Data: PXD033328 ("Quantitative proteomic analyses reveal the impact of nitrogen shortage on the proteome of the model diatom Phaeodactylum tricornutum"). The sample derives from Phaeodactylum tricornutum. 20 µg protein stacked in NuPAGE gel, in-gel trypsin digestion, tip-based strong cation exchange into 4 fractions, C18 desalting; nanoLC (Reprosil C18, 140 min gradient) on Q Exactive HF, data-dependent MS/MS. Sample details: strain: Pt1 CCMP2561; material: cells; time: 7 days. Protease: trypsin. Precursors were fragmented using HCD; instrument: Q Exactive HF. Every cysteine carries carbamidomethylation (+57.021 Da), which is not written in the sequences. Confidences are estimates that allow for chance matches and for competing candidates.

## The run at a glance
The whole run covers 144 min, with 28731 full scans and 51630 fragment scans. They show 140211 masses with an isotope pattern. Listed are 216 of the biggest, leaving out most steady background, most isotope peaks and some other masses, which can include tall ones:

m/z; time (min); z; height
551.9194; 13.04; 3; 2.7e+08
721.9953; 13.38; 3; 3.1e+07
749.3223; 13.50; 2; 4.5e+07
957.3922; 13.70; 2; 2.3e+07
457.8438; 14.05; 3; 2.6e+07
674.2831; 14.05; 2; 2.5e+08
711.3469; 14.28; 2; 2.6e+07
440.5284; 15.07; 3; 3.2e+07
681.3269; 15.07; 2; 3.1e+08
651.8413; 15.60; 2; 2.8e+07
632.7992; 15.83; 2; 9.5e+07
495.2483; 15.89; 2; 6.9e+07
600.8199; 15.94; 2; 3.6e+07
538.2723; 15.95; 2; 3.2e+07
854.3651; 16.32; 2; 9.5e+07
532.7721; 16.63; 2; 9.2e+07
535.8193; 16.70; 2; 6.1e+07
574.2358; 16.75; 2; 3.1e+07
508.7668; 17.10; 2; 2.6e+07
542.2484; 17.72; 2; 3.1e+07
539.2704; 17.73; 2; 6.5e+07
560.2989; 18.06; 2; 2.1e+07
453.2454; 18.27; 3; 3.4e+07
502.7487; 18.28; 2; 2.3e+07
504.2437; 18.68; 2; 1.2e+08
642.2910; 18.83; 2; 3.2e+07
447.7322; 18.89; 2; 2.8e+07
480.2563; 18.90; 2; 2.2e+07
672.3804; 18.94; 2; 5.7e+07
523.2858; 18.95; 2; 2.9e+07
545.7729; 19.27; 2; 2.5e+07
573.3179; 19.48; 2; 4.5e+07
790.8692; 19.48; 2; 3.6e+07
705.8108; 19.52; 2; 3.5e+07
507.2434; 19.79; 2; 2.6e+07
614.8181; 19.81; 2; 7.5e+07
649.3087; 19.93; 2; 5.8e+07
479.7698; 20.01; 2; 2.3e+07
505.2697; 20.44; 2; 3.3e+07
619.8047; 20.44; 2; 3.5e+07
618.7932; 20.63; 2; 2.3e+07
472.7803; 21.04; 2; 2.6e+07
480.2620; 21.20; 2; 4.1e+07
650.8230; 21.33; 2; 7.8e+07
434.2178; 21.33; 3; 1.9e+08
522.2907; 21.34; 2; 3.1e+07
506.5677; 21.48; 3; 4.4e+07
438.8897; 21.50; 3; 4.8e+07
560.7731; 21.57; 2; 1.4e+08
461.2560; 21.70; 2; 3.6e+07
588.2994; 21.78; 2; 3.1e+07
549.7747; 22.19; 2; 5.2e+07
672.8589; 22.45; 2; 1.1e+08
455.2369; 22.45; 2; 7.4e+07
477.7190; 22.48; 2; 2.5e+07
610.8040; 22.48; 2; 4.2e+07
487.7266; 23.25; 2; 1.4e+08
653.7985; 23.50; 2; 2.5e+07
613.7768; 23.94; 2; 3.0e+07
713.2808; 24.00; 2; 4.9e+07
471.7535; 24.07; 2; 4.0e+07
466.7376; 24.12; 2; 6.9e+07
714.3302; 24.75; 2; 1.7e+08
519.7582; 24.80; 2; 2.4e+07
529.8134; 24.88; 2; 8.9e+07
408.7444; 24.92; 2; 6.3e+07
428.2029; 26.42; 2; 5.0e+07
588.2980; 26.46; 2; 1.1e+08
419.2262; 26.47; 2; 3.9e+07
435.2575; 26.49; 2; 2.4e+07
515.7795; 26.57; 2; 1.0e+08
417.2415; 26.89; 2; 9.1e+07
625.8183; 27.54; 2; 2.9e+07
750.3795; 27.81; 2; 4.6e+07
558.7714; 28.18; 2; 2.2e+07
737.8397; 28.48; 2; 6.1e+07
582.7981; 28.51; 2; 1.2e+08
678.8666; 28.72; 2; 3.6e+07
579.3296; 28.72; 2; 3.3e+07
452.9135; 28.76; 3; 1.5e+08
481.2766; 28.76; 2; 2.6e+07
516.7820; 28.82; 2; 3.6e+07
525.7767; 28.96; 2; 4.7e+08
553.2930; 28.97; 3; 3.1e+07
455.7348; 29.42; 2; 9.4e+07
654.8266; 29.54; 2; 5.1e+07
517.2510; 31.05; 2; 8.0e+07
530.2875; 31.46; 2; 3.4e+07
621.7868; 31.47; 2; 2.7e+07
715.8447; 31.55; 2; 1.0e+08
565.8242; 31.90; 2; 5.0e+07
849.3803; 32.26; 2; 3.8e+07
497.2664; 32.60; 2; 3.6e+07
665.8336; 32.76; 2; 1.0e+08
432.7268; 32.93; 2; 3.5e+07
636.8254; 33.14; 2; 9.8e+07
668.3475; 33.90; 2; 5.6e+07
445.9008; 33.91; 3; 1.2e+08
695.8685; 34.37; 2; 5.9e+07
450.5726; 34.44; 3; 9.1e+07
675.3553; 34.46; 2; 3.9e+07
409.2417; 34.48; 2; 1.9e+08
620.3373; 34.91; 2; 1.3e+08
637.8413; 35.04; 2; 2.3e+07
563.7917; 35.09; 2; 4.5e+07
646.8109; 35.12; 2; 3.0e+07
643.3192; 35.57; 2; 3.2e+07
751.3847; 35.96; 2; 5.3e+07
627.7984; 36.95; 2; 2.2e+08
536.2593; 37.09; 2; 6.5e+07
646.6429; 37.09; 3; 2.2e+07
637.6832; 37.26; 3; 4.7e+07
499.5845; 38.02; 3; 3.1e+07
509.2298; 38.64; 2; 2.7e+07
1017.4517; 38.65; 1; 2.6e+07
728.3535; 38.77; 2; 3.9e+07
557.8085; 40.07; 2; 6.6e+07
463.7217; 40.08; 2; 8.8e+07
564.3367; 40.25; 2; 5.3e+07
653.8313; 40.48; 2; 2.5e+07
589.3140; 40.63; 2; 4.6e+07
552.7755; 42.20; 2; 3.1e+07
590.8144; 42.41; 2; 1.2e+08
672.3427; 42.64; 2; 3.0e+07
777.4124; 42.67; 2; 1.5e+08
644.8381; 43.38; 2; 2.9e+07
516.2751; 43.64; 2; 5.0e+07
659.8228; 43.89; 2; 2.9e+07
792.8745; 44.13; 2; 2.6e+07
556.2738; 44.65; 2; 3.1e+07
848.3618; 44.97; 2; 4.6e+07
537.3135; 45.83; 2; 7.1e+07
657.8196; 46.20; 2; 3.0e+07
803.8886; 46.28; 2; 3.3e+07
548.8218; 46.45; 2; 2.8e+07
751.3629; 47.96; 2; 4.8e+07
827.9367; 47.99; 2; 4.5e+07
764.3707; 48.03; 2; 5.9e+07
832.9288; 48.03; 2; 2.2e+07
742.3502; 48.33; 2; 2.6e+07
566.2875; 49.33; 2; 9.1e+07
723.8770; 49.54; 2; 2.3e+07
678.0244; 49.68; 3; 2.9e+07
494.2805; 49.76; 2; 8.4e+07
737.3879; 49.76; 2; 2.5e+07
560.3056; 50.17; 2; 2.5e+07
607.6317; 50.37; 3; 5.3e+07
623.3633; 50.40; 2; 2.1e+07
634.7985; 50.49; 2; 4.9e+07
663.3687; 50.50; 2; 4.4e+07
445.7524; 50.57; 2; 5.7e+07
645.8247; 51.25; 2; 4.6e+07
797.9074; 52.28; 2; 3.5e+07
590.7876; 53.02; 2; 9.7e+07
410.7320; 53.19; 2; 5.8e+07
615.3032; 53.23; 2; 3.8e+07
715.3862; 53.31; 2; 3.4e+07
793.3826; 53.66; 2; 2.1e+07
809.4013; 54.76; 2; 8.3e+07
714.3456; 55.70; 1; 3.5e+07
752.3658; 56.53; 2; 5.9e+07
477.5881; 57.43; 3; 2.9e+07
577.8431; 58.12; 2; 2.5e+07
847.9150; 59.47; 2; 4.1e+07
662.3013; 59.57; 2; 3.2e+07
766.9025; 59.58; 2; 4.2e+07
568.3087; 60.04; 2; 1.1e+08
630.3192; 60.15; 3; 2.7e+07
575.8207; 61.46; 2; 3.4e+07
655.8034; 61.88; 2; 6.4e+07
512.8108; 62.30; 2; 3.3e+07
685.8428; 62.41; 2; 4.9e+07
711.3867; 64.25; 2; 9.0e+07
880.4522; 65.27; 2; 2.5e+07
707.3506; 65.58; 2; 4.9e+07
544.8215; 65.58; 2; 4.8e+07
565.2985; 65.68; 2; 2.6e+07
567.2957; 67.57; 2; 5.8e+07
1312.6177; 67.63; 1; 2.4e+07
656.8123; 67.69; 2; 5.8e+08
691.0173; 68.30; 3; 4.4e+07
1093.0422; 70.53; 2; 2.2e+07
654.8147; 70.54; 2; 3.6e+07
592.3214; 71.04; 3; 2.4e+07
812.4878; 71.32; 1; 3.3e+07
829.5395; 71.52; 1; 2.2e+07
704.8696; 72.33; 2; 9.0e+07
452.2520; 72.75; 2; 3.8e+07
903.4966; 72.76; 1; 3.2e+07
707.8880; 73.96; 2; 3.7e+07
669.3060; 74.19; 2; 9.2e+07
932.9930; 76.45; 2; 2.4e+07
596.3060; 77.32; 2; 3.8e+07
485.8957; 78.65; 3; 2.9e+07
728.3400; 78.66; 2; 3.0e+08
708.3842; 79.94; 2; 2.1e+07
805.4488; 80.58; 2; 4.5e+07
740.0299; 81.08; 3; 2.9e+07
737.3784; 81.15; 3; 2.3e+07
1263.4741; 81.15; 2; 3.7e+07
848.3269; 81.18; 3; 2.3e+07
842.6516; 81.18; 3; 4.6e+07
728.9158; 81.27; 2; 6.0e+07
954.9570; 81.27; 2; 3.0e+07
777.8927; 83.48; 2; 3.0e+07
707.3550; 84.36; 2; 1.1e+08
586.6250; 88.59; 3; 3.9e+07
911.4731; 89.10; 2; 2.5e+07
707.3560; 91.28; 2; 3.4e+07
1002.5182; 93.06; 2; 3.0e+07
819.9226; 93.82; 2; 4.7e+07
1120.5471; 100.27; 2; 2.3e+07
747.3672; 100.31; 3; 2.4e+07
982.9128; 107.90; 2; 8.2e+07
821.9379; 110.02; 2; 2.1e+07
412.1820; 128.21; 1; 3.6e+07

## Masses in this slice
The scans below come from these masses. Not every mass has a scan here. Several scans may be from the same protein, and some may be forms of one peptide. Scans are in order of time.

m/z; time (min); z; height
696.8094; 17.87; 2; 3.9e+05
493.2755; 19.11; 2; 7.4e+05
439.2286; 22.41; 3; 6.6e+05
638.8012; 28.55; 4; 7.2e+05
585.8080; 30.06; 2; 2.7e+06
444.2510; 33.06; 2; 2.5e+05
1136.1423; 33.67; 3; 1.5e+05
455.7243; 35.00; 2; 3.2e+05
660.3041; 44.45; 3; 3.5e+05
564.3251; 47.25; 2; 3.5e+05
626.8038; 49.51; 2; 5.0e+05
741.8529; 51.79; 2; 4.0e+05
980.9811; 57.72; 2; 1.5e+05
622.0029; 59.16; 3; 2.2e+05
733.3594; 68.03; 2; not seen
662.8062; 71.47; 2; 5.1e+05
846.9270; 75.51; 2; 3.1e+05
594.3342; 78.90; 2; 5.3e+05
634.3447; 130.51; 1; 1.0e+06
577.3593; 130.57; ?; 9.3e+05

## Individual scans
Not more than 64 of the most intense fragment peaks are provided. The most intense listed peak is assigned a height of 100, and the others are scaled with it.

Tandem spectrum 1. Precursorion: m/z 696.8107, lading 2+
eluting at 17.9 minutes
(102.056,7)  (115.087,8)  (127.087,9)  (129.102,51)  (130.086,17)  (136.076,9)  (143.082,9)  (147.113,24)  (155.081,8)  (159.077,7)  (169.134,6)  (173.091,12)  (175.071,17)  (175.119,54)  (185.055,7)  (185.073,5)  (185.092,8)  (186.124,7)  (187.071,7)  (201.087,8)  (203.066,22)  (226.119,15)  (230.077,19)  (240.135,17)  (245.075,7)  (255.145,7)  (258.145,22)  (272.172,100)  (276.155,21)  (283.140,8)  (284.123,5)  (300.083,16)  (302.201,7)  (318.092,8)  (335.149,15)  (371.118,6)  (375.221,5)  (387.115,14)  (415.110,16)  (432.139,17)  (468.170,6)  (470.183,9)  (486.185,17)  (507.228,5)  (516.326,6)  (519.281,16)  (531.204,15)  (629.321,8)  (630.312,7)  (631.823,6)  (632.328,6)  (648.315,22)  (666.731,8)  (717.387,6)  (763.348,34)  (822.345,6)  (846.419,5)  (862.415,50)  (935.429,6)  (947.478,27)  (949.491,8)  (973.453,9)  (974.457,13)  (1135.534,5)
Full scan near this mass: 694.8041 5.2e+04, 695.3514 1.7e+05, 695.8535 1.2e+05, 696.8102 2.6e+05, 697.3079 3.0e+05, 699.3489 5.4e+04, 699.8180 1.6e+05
Annotation: y1 147.113, y2 276.155, y3 375.221, y5 519.281, y6 648.315, y7 763.348, y8 862.415, b2 203.066, b3 318.092, b4 432.139, b5 531.204, y1-H2O 129.102, y1-NH3 130.086, y2-H2O 258.145, y6-H2O 630.312, b2-H2O 185.055, b3-H2O 300.083, b4-NH3 415.110, a2 175.071, Imm-E 102.056
Rank 1: DSDNVVDEGSVEK
Confidence in the match: firm, 99%

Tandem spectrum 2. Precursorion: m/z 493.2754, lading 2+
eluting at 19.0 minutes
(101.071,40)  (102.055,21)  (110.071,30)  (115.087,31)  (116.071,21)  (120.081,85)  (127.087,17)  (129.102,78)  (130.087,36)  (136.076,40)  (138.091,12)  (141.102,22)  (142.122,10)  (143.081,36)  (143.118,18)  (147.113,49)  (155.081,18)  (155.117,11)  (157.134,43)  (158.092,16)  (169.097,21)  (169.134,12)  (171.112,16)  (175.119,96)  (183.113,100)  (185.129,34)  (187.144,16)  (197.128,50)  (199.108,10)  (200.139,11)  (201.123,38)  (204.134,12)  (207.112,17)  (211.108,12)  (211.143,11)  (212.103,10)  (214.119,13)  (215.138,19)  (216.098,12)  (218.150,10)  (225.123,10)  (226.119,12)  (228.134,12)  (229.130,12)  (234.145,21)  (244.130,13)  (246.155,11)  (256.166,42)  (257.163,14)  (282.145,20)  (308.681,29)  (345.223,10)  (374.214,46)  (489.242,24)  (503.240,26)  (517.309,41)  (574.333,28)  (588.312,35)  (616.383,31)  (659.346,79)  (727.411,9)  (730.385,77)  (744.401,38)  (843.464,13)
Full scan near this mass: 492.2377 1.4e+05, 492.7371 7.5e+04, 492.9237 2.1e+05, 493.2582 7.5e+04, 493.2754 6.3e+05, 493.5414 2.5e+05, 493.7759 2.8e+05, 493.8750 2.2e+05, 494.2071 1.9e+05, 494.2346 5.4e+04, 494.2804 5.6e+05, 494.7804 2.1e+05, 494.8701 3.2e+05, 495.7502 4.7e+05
Annotation: y1 175.119, y2 246.155, y3 374.214, y4 489.242, y5 588.312, y6 659.346, y7 730.385, y8 843.464, b2 143.081, b3 256.166, y1-NH3 158.092, y2-NH3 229.130, a2 115.087, Imm-Q 101.071
Rank 1: AALAAVDQAR
Confidence in the match: firm, 99%

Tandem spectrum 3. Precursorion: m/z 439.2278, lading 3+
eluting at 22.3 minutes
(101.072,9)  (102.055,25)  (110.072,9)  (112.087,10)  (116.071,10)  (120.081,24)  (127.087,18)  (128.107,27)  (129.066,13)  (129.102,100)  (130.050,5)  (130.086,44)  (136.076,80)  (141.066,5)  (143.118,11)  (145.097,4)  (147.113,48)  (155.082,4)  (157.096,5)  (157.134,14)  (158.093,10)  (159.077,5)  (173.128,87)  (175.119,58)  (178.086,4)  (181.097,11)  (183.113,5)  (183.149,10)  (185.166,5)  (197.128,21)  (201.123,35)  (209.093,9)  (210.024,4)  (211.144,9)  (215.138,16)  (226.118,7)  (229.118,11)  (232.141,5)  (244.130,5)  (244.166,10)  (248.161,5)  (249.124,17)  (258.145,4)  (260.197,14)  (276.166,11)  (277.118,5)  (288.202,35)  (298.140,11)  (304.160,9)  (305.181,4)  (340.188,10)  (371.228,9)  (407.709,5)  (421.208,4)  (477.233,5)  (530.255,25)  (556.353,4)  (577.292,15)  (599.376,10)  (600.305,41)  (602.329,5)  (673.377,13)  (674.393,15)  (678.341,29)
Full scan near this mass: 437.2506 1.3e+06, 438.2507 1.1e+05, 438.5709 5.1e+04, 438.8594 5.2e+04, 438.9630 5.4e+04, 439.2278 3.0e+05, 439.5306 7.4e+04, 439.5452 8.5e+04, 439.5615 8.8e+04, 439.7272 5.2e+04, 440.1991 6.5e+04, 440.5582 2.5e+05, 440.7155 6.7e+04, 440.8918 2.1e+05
Annotation: y1 147.113, y2 260.197, y5 599.376, b2 244.130, y1-H2O 129.102, y1-NH3 130.086, y3-H2O 371.228, b2-H2O 226.118, Imm-Q 101.072, Imm-E 102.055
Rank 1: DKDTQEPIELK
Confidence in the match: fair, 70%
Not ruled out: something unlisted, speculative, 30%

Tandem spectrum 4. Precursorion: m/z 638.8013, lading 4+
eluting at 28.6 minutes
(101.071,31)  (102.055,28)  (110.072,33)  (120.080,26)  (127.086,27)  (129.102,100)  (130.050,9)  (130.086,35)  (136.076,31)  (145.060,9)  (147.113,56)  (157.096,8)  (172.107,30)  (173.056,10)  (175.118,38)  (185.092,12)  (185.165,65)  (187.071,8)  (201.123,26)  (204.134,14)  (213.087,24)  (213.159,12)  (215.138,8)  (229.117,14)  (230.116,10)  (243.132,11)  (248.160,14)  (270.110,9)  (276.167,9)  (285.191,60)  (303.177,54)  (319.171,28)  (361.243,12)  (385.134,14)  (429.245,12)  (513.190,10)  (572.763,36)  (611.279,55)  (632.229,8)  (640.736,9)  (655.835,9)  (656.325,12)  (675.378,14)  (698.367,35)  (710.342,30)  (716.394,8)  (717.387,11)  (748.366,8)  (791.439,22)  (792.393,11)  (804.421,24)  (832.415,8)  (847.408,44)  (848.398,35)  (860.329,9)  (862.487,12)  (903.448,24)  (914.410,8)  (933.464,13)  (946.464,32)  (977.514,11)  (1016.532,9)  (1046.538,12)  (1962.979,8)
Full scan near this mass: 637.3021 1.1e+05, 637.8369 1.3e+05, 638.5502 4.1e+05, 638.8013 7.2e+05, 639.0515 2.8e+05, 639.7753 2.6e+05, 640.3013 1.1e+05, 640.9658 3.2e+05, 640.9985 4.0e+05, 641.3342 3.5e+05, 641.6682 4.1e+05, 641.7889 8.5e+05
Annotation: y1 175.118, y3 319.171, y5 611.279, y6 710.342, y7 847.408, y8 946.464, y12++ 655.835, y14++ 748.366, b2 213.159, a2 185.165, internal PDG 270.110, internal PDGD 385.134, internal PDGDQ 513.190, Imm-Q 101.071, Imm-E 102.055, Imm-H 110.072, Imm-Y 136.076
Rank 1: IVPDGDQDESGQGGHIVHVYEGSR at M+1
Confidence in the match: good, 90%

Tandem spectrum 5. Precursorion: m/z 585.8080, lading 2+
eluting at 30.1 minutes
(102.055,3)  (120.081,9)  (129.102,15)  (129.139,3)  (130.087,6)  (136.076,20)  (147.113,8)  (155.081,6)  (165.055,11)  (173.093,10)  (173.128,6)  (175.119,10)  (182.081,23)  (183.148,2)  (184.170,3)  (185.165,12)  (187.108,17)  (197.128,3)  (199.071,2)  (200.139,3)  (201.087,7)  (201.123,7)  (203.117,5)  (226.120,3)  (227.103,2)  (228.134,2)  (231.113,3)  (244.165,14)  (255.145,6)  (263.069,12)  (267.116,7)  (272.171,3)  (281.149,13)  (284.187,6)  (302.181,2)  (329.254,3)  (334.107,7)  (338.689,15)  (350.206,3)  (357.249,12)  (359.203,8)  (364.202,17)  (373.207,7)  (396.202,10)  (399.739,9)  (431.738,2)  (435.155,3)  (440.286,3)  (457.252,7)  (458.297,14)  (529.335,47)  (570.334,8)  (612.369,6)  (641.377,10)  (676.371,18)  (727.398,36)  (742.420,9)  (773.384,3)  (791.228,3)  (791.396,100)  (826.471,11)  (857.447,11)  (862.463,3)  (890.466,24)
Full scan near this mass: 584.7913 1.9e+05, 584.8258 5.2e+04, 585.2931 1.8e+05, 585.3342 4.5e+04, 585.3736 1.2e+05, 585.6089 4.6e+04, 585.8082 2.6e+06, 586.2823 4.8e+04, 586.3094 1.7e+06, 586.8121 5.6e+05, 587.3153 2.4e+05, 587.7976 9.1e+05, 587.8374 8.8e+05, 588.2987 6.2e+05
Annotation: y1 175.119, y2 272.171, y4 457.252, y5 570.334, y6 641.377, y7 742.420, y8 857.447, b2 201.087, y2-NH3 255.145, a1 102.055, a2 173.093
Rank 1: EALDTAIANPR
Confidence in the match: good, 90%

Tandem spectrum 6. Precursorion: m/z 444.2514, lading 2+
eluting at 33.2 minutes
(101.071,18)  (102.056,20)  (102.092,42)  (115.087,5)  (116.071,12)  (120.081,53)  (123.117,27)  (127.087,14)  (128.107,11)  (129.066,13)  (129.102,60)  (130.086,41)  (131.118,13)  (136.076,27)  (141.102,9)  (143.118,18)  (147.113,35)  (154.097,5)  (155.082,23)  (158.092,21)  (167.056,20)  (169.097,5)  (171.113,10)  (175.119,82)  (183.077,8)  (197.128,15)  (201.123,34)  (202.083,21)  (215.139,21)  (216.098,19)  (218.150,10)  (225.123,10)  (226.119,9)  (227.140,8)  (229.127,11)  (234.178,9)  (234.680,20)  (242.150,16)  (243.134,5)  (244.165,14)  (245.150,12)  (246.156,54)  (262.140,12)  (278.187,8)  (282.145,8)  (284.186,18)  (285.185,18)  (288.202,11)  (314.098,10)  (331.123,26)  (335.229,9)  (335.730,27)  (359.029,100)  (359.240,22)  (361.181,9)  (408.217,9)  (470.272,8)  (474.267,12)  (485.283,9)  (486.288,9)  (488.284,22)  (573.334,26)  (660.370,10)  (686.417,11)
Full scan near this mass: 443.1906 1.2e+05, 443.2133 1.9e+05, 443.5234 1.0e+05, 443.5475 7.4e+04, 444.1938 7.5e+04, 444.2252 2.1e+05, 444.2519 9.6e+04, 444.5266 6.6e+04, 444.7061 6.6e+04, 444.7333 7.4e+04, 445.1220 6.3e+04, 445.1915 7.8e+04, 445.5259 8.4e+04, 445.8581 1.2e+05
Annotation: y1 175.119, y5 573.334, y6 686.417, b2 202.083, y1-NH3 158.092, Imm-E 102.056
Rank 1: SNLGELVR
Confidence in the match: tentative, 40%
Not ruled out: something unlisted, tentative, 60%

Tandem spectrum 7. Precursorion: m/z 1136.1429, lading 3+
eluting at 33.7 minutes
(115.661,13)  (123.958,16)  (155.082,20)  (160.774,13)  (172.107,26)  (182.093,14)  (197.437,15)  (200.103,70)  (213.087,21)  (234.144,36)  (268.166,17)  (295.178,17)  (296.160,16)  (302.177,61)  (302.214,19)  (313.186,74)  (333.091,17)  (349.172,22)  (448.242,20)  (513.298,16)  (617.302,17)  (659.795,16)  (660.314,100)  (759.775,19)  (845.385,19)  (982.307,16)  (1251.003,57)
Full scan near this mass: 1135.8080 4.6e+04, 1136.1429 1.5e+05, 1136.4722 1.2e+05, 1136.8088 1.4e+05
Annotation: y2 234.144, y3 349.172, y4 448.242, y6 660.314, y8 845.385, b2 200.103, b3 313.186, b2-H2O 182.093, b3-H2O 295.178, b3-NH3 296.160, a2 172.107, internal DP 213.087
Rank 1: QAIVDTYDPPSNDSSDDHTSGDGADNAPDVDSK at M+1
Confidence in the match: tentative, 40%
Not ruled out: QAIVDTYDPPSN(+0.98)DSSDDHTSGDGADNAPDVDSK, speculative, 15%; something unlisted, tentative, 45%
Either deamidation, or the instrument picked a heavier isotope.

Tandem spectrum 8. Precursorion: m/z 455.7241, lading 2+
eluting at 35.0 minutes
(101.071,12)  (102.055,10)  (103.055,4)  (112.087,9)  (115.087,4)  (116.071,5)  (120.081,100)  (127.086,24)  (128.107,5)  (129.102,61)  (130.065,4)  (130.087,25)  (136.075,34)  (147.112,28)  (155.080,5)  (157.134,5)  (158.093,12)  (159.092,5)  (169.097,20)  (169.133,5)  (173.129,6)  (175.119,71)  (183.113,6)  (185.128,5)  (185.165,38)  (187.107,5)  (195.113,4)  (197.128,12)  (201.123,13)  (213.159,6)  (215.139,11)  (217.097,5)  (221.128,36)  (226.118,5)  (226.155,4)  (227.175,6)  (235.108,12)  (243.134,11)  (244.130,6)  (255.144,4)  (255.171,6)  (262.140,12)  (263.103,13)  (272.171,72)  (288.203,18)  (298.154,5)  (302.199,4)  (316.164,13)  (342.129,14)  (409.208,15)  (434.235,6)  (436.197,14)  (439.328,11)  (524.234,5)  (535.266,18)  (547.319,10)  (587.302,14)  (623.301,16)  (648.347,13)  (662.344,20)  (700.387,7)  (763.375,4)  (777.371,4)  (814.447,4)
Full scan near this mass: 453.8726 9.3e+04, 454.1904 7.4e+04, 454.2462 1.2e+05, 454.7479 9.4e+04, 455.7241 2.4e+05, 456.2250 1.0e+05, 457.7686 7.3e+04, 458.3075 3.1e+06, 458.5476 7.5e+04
Annotation: y1 175.119, y3 436.197, y4 535.266, y5 648.347, y6 763.375, b2 263.103, y1-NH3 158.093, y5-NH3++ 316.164, a2 235.108, Imm-R-NH3 112.087, Imm-F 120.081
Rank 1: FDIVTCR
Confidence in the match: good, 90%

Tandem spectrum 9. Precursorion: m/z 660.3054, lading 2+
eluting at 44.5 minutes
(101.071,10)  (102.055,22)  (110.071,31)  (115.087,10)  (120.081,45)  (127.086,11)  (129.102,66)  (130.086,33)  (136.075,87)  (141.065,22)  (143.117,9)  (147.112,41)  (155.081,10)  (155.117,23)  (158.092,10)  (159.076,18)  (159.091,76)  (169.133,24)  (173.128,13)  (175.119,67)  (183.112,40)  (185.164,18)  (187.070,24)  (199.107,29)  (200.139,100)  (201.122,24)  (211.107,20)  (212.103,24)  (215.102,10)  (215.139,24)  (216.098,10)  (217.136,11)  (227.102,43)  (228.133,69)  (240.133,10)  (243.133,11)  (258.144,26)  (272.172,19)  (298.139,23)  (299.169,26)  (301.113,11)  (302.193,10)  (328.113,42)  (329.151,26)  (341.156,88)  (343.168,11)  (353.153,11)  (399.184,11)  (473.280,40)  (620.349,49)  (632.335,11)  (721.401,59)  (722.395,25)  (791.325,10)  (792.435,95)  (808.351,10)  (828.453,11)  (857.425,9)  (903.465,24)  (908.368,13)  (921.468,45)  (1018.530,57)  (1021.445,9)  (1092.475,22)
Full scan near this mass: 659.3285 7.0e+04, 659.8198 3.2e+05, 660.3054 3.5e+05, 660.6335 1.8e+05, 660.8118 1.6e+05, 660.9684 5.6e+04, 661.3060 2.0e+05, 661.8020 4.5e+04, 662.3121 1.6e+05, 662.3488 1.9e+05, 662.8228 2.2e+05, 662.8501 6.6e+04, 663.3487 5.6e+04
Annotation: y1 147.112, y7 908.368, y8 1021.445, y9 1092.475, b2 228.133, b3 299.169, y1-H2O 129.102, y1-NH3 130.086, y2-H2O 258.144, b2-NH3 211.107, a2 200.139, Imm-E 102.055
Rank 1: NLALDCDELEK
Confidence in the match: tentative, 60%
Not ruled out: something unlisted, tentative, 40%
Probably mixed in: ADNPEATFGGIAR, charge 2, m/z 659.82; its peaks: y1 175.119, b2 187.070, b3 301.113, y5 473.280, y6 620.349, y7 721.401, y8 792.435, y10 1018.530

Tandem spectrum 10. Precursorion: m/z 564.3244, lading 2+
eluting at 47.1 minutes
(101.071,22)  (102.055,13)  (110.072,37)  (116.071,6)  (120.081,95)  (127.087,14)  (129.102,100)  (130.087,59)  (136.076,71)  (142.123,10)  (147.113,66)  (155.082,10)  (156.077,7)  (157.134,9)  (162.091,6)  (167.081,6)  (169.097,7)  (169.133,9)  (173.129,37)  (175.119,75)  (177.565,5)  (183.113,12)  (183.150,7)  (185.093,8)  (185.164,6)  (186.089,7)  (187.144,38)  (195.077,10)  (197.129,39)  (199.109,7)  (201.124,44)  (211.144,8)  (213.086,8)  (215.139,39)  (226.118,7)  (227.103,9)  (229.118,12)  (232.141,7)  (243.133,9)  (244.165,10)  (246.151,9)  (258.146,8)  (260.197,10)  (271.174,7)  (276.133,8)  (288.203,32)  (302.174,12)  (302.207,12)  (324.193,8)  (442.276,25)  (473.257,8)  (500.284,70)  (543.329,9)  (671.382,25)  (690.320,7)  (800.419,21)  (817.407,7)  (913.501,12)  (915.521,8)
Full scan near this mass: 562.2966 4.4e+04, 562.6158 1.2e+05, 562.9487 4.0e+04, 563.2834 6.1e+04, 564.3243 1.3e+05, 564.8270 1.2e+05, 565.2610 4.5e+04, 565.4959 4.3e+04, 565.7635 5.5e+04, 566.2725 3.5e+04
Annotation: y1 175.119, y2 232.141, y4 442.276, y5 543.329, y6 671.382, y7 800.419, y8 913.501, b2 215.139, b2-H2O 197.129, a2 187.144, Imm-Q 101.071, Imm-E 102.055
Rank 1: LTLEQTPLGR
Confidence in the match: firm, 99%

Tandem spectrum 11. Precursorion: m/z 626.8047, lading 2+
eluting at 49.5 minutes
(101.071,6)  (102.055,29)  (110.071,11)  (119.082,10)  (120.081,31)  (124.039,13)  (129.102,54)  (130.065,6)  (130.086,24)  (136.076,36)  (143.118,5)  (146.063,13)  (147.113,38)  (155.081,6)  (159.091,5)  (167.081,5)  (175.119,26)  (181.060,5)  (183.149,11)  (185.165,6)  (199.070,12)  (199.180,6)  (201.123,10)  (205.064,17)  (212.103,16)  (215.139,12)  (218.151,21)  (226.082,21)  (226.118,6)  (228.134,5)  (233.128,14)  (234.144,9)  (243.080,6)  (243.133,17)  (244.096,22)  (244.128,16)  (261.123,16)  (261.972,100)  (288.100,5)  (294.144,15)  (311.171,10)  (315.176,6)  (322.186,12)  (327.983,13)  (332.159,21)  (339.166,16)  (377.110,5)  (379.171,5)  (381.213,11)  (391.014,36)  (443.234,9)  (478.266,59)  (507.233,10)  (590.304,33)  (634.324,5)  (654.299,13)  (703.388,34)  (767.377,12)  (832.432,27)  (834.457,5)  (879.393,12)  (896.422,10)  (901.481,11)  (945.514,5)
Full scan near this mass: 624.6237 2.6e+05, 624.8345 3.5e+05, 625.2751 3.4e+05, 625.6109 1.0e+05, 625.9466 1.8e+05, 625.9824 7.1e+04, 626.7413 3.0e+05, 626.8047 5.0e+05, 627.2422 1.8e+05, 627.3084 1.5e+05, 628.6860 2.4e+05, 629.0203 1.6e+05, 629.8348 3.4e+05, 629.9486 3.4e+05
Annotation: y1 175.119, y3 379.171, y4 507.233, y5 654.299, y6 767.377, y7 896.422, b2 244.096, y3-CH4SO 315.176, y4-CH4SO 443.234, y5-CH4SO 590.304, y6-CH4SO 703.388, y7-CH4SO 832.432, y7-NH3 879.393, y8-CH4SO 945.514, b2-H2O 226.082, b3-H2O 339.166, a1 102.055, Imm-Q 101.071, Imm-F 120.081
Rank 1: ENLELFQGM(+15.99)R
Confidence in the match: firm, 99%

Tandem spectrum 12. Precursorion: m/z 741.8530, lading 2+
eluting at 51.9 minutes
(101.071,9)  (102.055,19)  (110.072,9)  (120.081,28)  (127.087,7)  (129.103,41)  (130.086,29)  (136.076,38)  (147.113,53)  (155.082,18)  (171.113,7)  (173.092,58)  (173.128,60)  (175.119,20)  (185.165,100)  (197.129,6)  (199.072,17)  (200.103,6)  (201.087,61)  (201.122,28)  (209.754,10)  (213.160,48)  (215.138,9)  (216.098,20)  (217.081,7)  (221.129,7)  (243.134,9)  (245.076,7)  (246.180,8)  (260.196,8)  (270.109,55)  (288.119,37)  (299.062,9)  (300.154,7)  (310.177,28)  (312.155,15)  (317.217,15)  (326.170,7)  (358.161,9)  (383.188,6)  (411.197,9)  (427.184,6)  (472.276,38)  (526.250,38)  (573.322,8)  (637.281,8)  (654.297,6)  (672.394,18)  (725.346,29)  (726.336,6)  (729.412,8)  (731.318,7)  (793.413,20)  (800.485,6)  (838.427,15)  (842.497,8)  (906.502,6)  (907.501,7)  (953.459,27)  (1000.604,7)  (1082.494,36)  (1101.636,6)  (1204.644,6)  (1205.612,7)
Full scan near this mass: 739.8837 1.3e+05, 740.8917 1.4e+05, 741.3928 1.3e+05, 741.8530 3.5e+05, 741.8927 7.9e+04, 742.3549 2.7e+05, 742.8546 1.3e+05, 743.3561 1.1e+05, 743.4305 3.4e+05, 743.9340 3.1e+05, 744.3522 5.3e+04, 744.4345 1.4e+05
Annotation: y1 147.113, y2 310.177, y4 526.250, y6 725.346, y7 838.427, y8 953.459, y9 1082.494, b2 201.087, b3 288.119, y1-H2O 129.103, y1-NH3 130.086, y5-NH3 637.281, b3-H2O 270.109, b4-H2O 383.188, a2 173.092, internal SI-CO 173.128, internal ES-H2O 199.072, internal AQ 200.103, internal SI 201.122, internal IE-CO 215.138, internal QS 216.098, internal ES 217.081, internal IE 243.134, internal ED 245.076, internal DLA 300.154, internal IED 358.161, Imm-Q 101.071, Imm-E 102.055, Imm-Y 136.076
Rank 1: AESIEDLAQSEYK
Confidence in the match: firm, 99%

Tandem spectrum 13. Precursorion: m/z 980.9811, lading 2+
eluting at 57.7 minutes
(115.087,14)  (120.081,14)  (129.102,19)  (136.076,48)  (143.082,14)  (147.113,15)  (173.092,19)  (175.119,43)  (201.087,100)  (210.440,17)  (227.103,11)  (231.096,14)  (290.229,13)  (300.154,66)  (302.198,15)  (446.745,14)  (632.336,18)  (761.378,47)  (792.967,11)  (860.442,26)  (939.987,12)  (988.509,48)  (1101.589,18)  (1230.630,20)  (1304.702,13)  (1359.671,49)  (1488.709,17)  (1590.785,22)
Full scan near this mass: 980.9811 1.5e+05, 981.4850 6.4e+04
Annotation: y1 175.119, y5 632.336, y6 761.378, y7 860.442, y8 988.509, y9 1101.589, y10 1230.630, y11 1359.671, y12 1488.709, b2 201.087, b3 300.154, a2 173.092, internal TE 231.096
Rank 1: AEVATEEEIQVETLENR at M+1
Confidence in the match: firm, 99%

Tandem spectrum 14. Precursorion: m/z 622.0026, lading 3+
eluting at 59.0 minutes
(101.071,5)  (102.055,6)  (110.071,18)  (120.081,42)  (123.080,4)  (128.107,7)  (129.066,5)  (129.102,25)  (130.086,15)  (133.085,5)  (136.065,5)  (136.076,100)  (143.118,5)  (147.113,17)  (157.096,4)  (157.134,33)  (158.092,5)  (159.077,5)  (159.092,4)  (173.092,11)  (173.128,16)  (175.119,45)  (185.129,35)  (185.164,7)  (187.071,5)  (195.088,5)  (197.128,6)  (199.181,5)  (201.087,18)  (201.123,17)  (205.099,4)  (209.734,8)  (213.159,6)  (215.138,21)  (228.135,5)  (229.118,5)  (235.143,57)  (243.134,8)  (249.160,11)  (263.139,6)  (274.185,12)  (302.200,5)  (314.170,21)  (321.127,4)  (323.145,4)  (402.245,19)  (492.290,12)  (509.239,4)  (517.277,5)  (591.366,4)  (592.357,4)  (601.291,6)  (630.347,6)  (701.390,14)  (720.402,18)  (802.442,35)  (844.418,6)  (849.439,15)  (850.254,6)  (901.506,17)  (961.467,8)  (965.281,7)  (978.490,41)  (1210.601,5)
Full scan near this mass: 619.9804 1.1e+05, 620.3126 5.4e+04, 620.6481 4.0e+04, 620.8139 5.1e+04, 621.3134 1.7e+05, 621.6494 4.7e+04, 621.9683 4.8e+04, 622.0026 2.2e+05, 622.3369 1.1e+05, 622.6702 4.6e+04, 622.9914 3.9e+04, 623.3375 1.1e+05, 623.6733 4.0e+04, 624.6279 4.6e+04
Annotation: y1 175.119, y3 402.245, y4 517.277, y5 630.347, y6 701.390, y7 802.442, y8 901.506, y11 1210.601, b2 185.129, b3 314.170, y1-NH3 158.092, a2 157.134, internal VGA 228.135, Imm-E 102.055, Imm-H 110.071
Rank 1: LAELVGAN(+0.98)GHVTAIDINR
Confidence in the match: good, 90%

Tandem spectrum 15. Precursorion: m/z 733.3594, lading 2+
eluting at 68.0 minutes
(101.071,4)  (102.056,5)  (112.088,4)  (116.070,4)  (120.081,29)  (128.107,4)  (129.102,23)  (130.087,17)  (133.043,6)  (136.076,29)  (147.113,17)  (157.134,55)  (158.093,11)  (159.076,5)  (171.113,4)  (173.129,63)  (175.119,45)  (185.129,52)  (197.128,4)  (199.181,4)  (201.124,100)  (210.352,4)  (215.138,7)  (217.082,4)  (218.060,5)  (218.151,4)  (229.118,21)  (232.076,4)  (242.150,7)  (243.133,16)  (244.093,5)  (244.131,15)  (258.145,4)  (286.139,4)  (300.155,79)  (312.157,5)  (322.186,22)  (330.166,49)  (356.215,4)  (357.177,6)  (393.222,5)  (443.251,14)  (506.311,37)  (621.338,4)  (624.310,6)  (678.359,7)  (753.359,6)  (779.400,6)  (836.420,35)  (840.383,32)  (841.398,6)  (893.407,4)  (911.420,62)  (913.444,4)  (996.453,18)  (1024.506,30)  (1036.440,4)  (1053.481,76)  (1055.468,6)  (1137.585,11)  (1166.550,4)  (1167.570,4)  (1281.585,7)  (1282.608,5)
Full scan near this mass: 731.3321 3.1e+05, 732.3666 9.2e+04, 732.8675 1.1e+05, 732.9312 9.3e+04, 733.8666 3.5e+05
Annotation: y1 175.119, y2 322.186, y3 393.222, y4 506.311, y5 621.338, y6 678.359, y7 779.400, y8 836.420, y9 996.453, y10 1053.481, y11 1166.550, y12 1281.585, b2 185.129, b3 300.155, y1-NH3 158.093, y10-NH3 1036.440, b11-H2O 1055.468, a2 157.134, internal GT 159.076, internal IG 171.113, internal LD-CO 201.124, internal GC 218.060, internal LD 229.118, internal DIG 286.139, internal GDIA 357.177, Imm-R-NH3 112.088, Imm-F 120.081, Imm-C(cam) 133.043
Rank 1: ALDIGCGTGDIAFR
Confidence in the match: firm, 99%

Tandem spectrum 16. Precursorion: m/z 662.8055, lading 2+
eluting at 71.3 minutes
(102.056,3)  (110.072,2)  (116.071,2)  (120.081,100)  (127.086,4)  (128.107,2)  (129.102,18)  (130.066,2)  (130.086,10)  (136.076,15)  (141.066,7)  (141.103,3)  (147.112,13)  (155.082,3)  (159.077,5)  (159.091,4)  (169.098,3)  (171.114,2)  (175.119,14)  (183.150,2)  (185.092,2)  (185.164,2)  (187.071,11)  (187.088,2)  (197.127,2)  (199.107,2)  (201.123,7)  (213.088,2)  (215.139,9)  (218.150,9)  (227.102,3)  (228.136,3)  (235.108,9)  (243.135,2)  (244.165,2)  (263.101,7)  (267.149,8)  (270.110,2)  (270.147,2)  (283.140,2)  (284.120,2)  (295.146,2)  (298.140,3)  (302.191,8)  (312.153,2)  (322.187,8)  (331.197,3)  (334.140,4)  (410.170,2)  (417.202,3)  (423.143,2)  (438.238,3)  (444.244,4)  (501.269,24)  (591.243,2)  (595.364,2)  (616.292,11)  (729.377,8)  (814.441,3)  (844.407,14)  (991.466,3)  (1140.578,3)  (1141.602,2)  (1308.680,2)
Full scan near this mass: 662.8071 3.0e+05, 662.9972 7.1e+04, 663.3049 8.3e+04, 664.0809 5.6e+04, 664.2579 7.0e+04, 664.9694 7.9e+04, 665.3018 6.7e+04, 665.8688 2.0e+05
Annotation: y1 147.112, y2 218.150, y4 444.244, y5 501.269, y6 616.292, y7 729.377, y8 844.407, y9 991.466, b2 187.071, b3 334.140, y1-H2O 129.102, y1-NH3 130.086, y2-NH3 201.123, a2 159.077, internal GP-CO 127.086, internal GP 155.082, internal PE-CO 199.107, internal PE 227.102, internal DF-CO 235.108, internal DF 263.101, internal FF-CO 267.149, internal DGP 270.110, internal FF 295.146, internal PEA 298.140, internal DFF 410.170, Imm-E 102.056, Imm-F 120.081
Rank 1: ADFFDLDGPEAK
Confidence in the match: firm, 99%

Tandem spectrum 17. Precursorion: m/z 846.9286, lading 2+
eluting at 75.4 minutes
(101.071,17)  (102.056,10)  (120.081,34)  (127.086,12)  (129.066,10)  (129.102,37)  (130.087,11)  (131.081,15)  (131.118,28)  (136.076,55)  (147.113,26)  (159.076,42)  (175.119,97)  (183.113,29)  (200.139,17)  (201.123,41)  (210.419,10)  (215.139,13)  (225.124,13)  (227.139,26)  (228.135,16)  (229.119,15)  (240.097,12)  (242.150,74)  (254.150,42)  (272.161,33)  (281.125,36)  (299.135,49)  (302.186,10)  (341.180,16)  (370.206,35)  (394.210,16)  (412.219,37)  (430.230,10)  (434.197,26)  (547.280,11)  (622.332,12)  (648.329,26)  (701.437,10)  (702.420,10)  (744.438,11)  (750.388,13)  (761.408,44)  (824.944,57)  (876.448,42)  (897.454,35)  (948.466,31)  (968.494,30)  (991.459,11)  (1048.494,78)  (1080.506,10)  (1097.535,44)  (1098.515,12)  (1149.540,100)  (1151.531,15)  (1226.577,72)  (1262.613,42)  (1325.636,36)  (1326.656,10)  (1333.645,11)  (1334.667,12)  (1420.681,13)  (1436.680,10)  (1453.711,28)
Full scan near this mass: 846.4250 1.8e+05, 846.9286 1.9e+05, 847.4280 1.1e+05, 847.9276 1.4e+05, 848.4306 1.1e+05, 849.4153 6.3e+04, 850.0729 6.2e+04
Annotation: y1 175.119, y4 434.197, y5 547.280, y6 648.329, y7 761.408, y8 876.448, y9 991.459, y10 1048.494, y11 1149.540, y12 1262.613, y13 1333.645, y14 1420.681, b2 159.076, b3 272.161, b5 430.230, b3-H2O 254.150, b4-H2O 341.180, b5-H2O 412.219, a2 131.081
Rank 1: SALSALTGDDITLGSDR at M+1
Confidence in the match: firm, 99%

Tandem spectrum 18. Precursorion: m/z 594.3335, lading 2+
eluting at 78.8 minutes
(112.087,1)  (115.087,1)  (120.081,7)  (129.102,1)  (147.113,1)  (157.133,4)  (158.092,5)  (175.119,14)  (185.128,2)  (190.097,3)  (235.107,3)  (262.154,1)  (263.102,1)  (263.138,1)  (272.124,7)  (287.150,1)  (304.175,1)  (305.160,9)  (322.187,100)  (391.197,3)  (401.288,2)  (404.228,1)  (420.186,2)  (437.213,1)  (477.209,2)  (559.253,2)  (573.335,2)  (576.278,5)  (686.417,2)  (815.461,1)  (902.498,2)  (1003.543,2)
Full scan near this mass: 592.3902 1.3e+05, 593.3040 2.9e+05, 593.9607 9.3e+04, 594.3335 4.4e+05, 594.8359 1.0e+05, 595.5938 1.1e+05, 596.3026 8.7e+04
Annotation: y1 175.119, y3 401.288, y5 573.335, y6 686.417, y7 815.461, y8 902.498, y9 1003.543, b2 185.128, y1-NH3 158.092, a2 157.133, Imm-R-NH3 112.087
Rank 1: ALTSELGDLIR
Confidence in the match: firm, 99%

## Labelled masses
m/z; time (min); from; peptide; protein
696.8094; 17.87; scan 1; DSDNVVDEGSVEK; Exocyst complex subunit EXOC6/Sec15 C-terminal domain-containing protein (B7FPT6)
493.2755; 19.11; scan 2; AALAAVDQAR; Exocyst complex subunit EXOC6/Sec15 C-terminal domain-containing protein (B7FPT6)
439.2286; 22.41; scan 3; DKDTQEPIELK (uncertain); glutamine--tRNA ligase (B7GE88), if the peptide is right
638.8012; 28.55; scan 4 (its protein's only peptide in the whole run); IVPDGDQDESGQGGHIVHVYEGSR at M+1; Cyclic nucleotide-binding domain-containing protein (A0A8J9X352) (rests on one peptide)
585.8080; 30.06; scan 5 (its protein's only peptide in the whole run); EALDTAIANPR; Kinesin light chain (A0A8J9T1D7) (rests on one peptide)
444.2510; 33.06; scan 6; SNLGELVR (only a guess); Exocyst complex subunit EXOC6/Sec15 C-terminal domain-containing protein (B7FPT6), if the peptide is right
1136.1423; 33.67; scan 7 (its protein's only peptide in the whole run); QAIVDTYDPPSNDSSDDHTSGDGADNAPDVDSK at M+1 (only a guess); Kinesin light chain (A0A8J9T1D7), if the peptide is right (rests on one peptide)
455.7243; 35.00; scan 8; FDIVTCR; Methyltransferase domain-containing protein (A0A8J9TZB9)
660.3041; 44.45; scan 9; NLALDCDELEK (uncertain); Exocyst complex subunit EXOC6/Sec15 C-terminal domain-containing protein (B7FPT6), if the peptide is right
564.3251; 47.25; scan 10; LTLEQTPLGR; Exocyst complex subunit EXOC6/Sec15 C-terminal domain-containing protein (B7FPT6)
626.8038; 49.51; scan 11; ENLELFQGM(+15.99)R; glutamine--tRNA ligase (B7GE88)
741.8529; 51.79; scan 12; AESIEDLAQSEYK; Methyltransferase domain-containing protein (A0A8J9TZB9)
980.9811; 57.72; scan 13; AEVATEEEIQVETLENR at M+1; Methyltransferase domain-containing protein (A0A8J9TZB9)
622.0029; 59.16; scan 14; LAELVGAN(+0.98)GHVTAIDINR; Methyltransferase domain-containing protein (A0A8J9TZB9)
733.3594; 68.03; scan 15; ALDIGCGTGDIAFR; Methyltransferase domain-containing protein (A0A8J9TZB9)
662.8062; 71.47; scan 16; ADFFDLDGPEAK; glutamine--tRNA ligase (B7GE88)
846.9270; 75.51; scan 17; SALSALTGDDITLGSDR at M+1; Exocyst complex subunit EXOC6/Sec15 C-terminal domain-containing protein (B7FPT6)
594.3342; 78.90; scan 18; ALTSELGDLIR; Exocyst complex subunit EXOC6/Sec15 C-terminal domain-containing protein (B7FPT6)
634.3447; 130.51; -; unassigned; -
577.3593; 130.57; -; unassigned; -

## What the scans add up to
- Scans 1, 2, 10, 17 and 18: 5 peptides of Exocyst complex subunit EXOC6/Sec15 C-terminal domain-containing protein (PHATRDRAFT_42858, B7FPT6). These scans cover residues 185-194, 215-224, 510-526, 603-613 and 816-828 of its 1105 residues. Scans 6 and 9 may belong here too.
- Scans 8, 12, 13, 14 and 15: 5 peptides of Methyltransferase domain-containing protein (PTTT1_LOCUS52048, A0A8J9TZB9). These scans cover residues 23-54, 76-95 and 207-223 of its 249 residues.
- Scans 11 and 16: 2 peptides of glutamine--tRNA ligase (PHATRDRAFT_16963, B7GE88). These scans cover residues 136-145 and 378-389 of its 568 residues. Scan 3 may belong here too.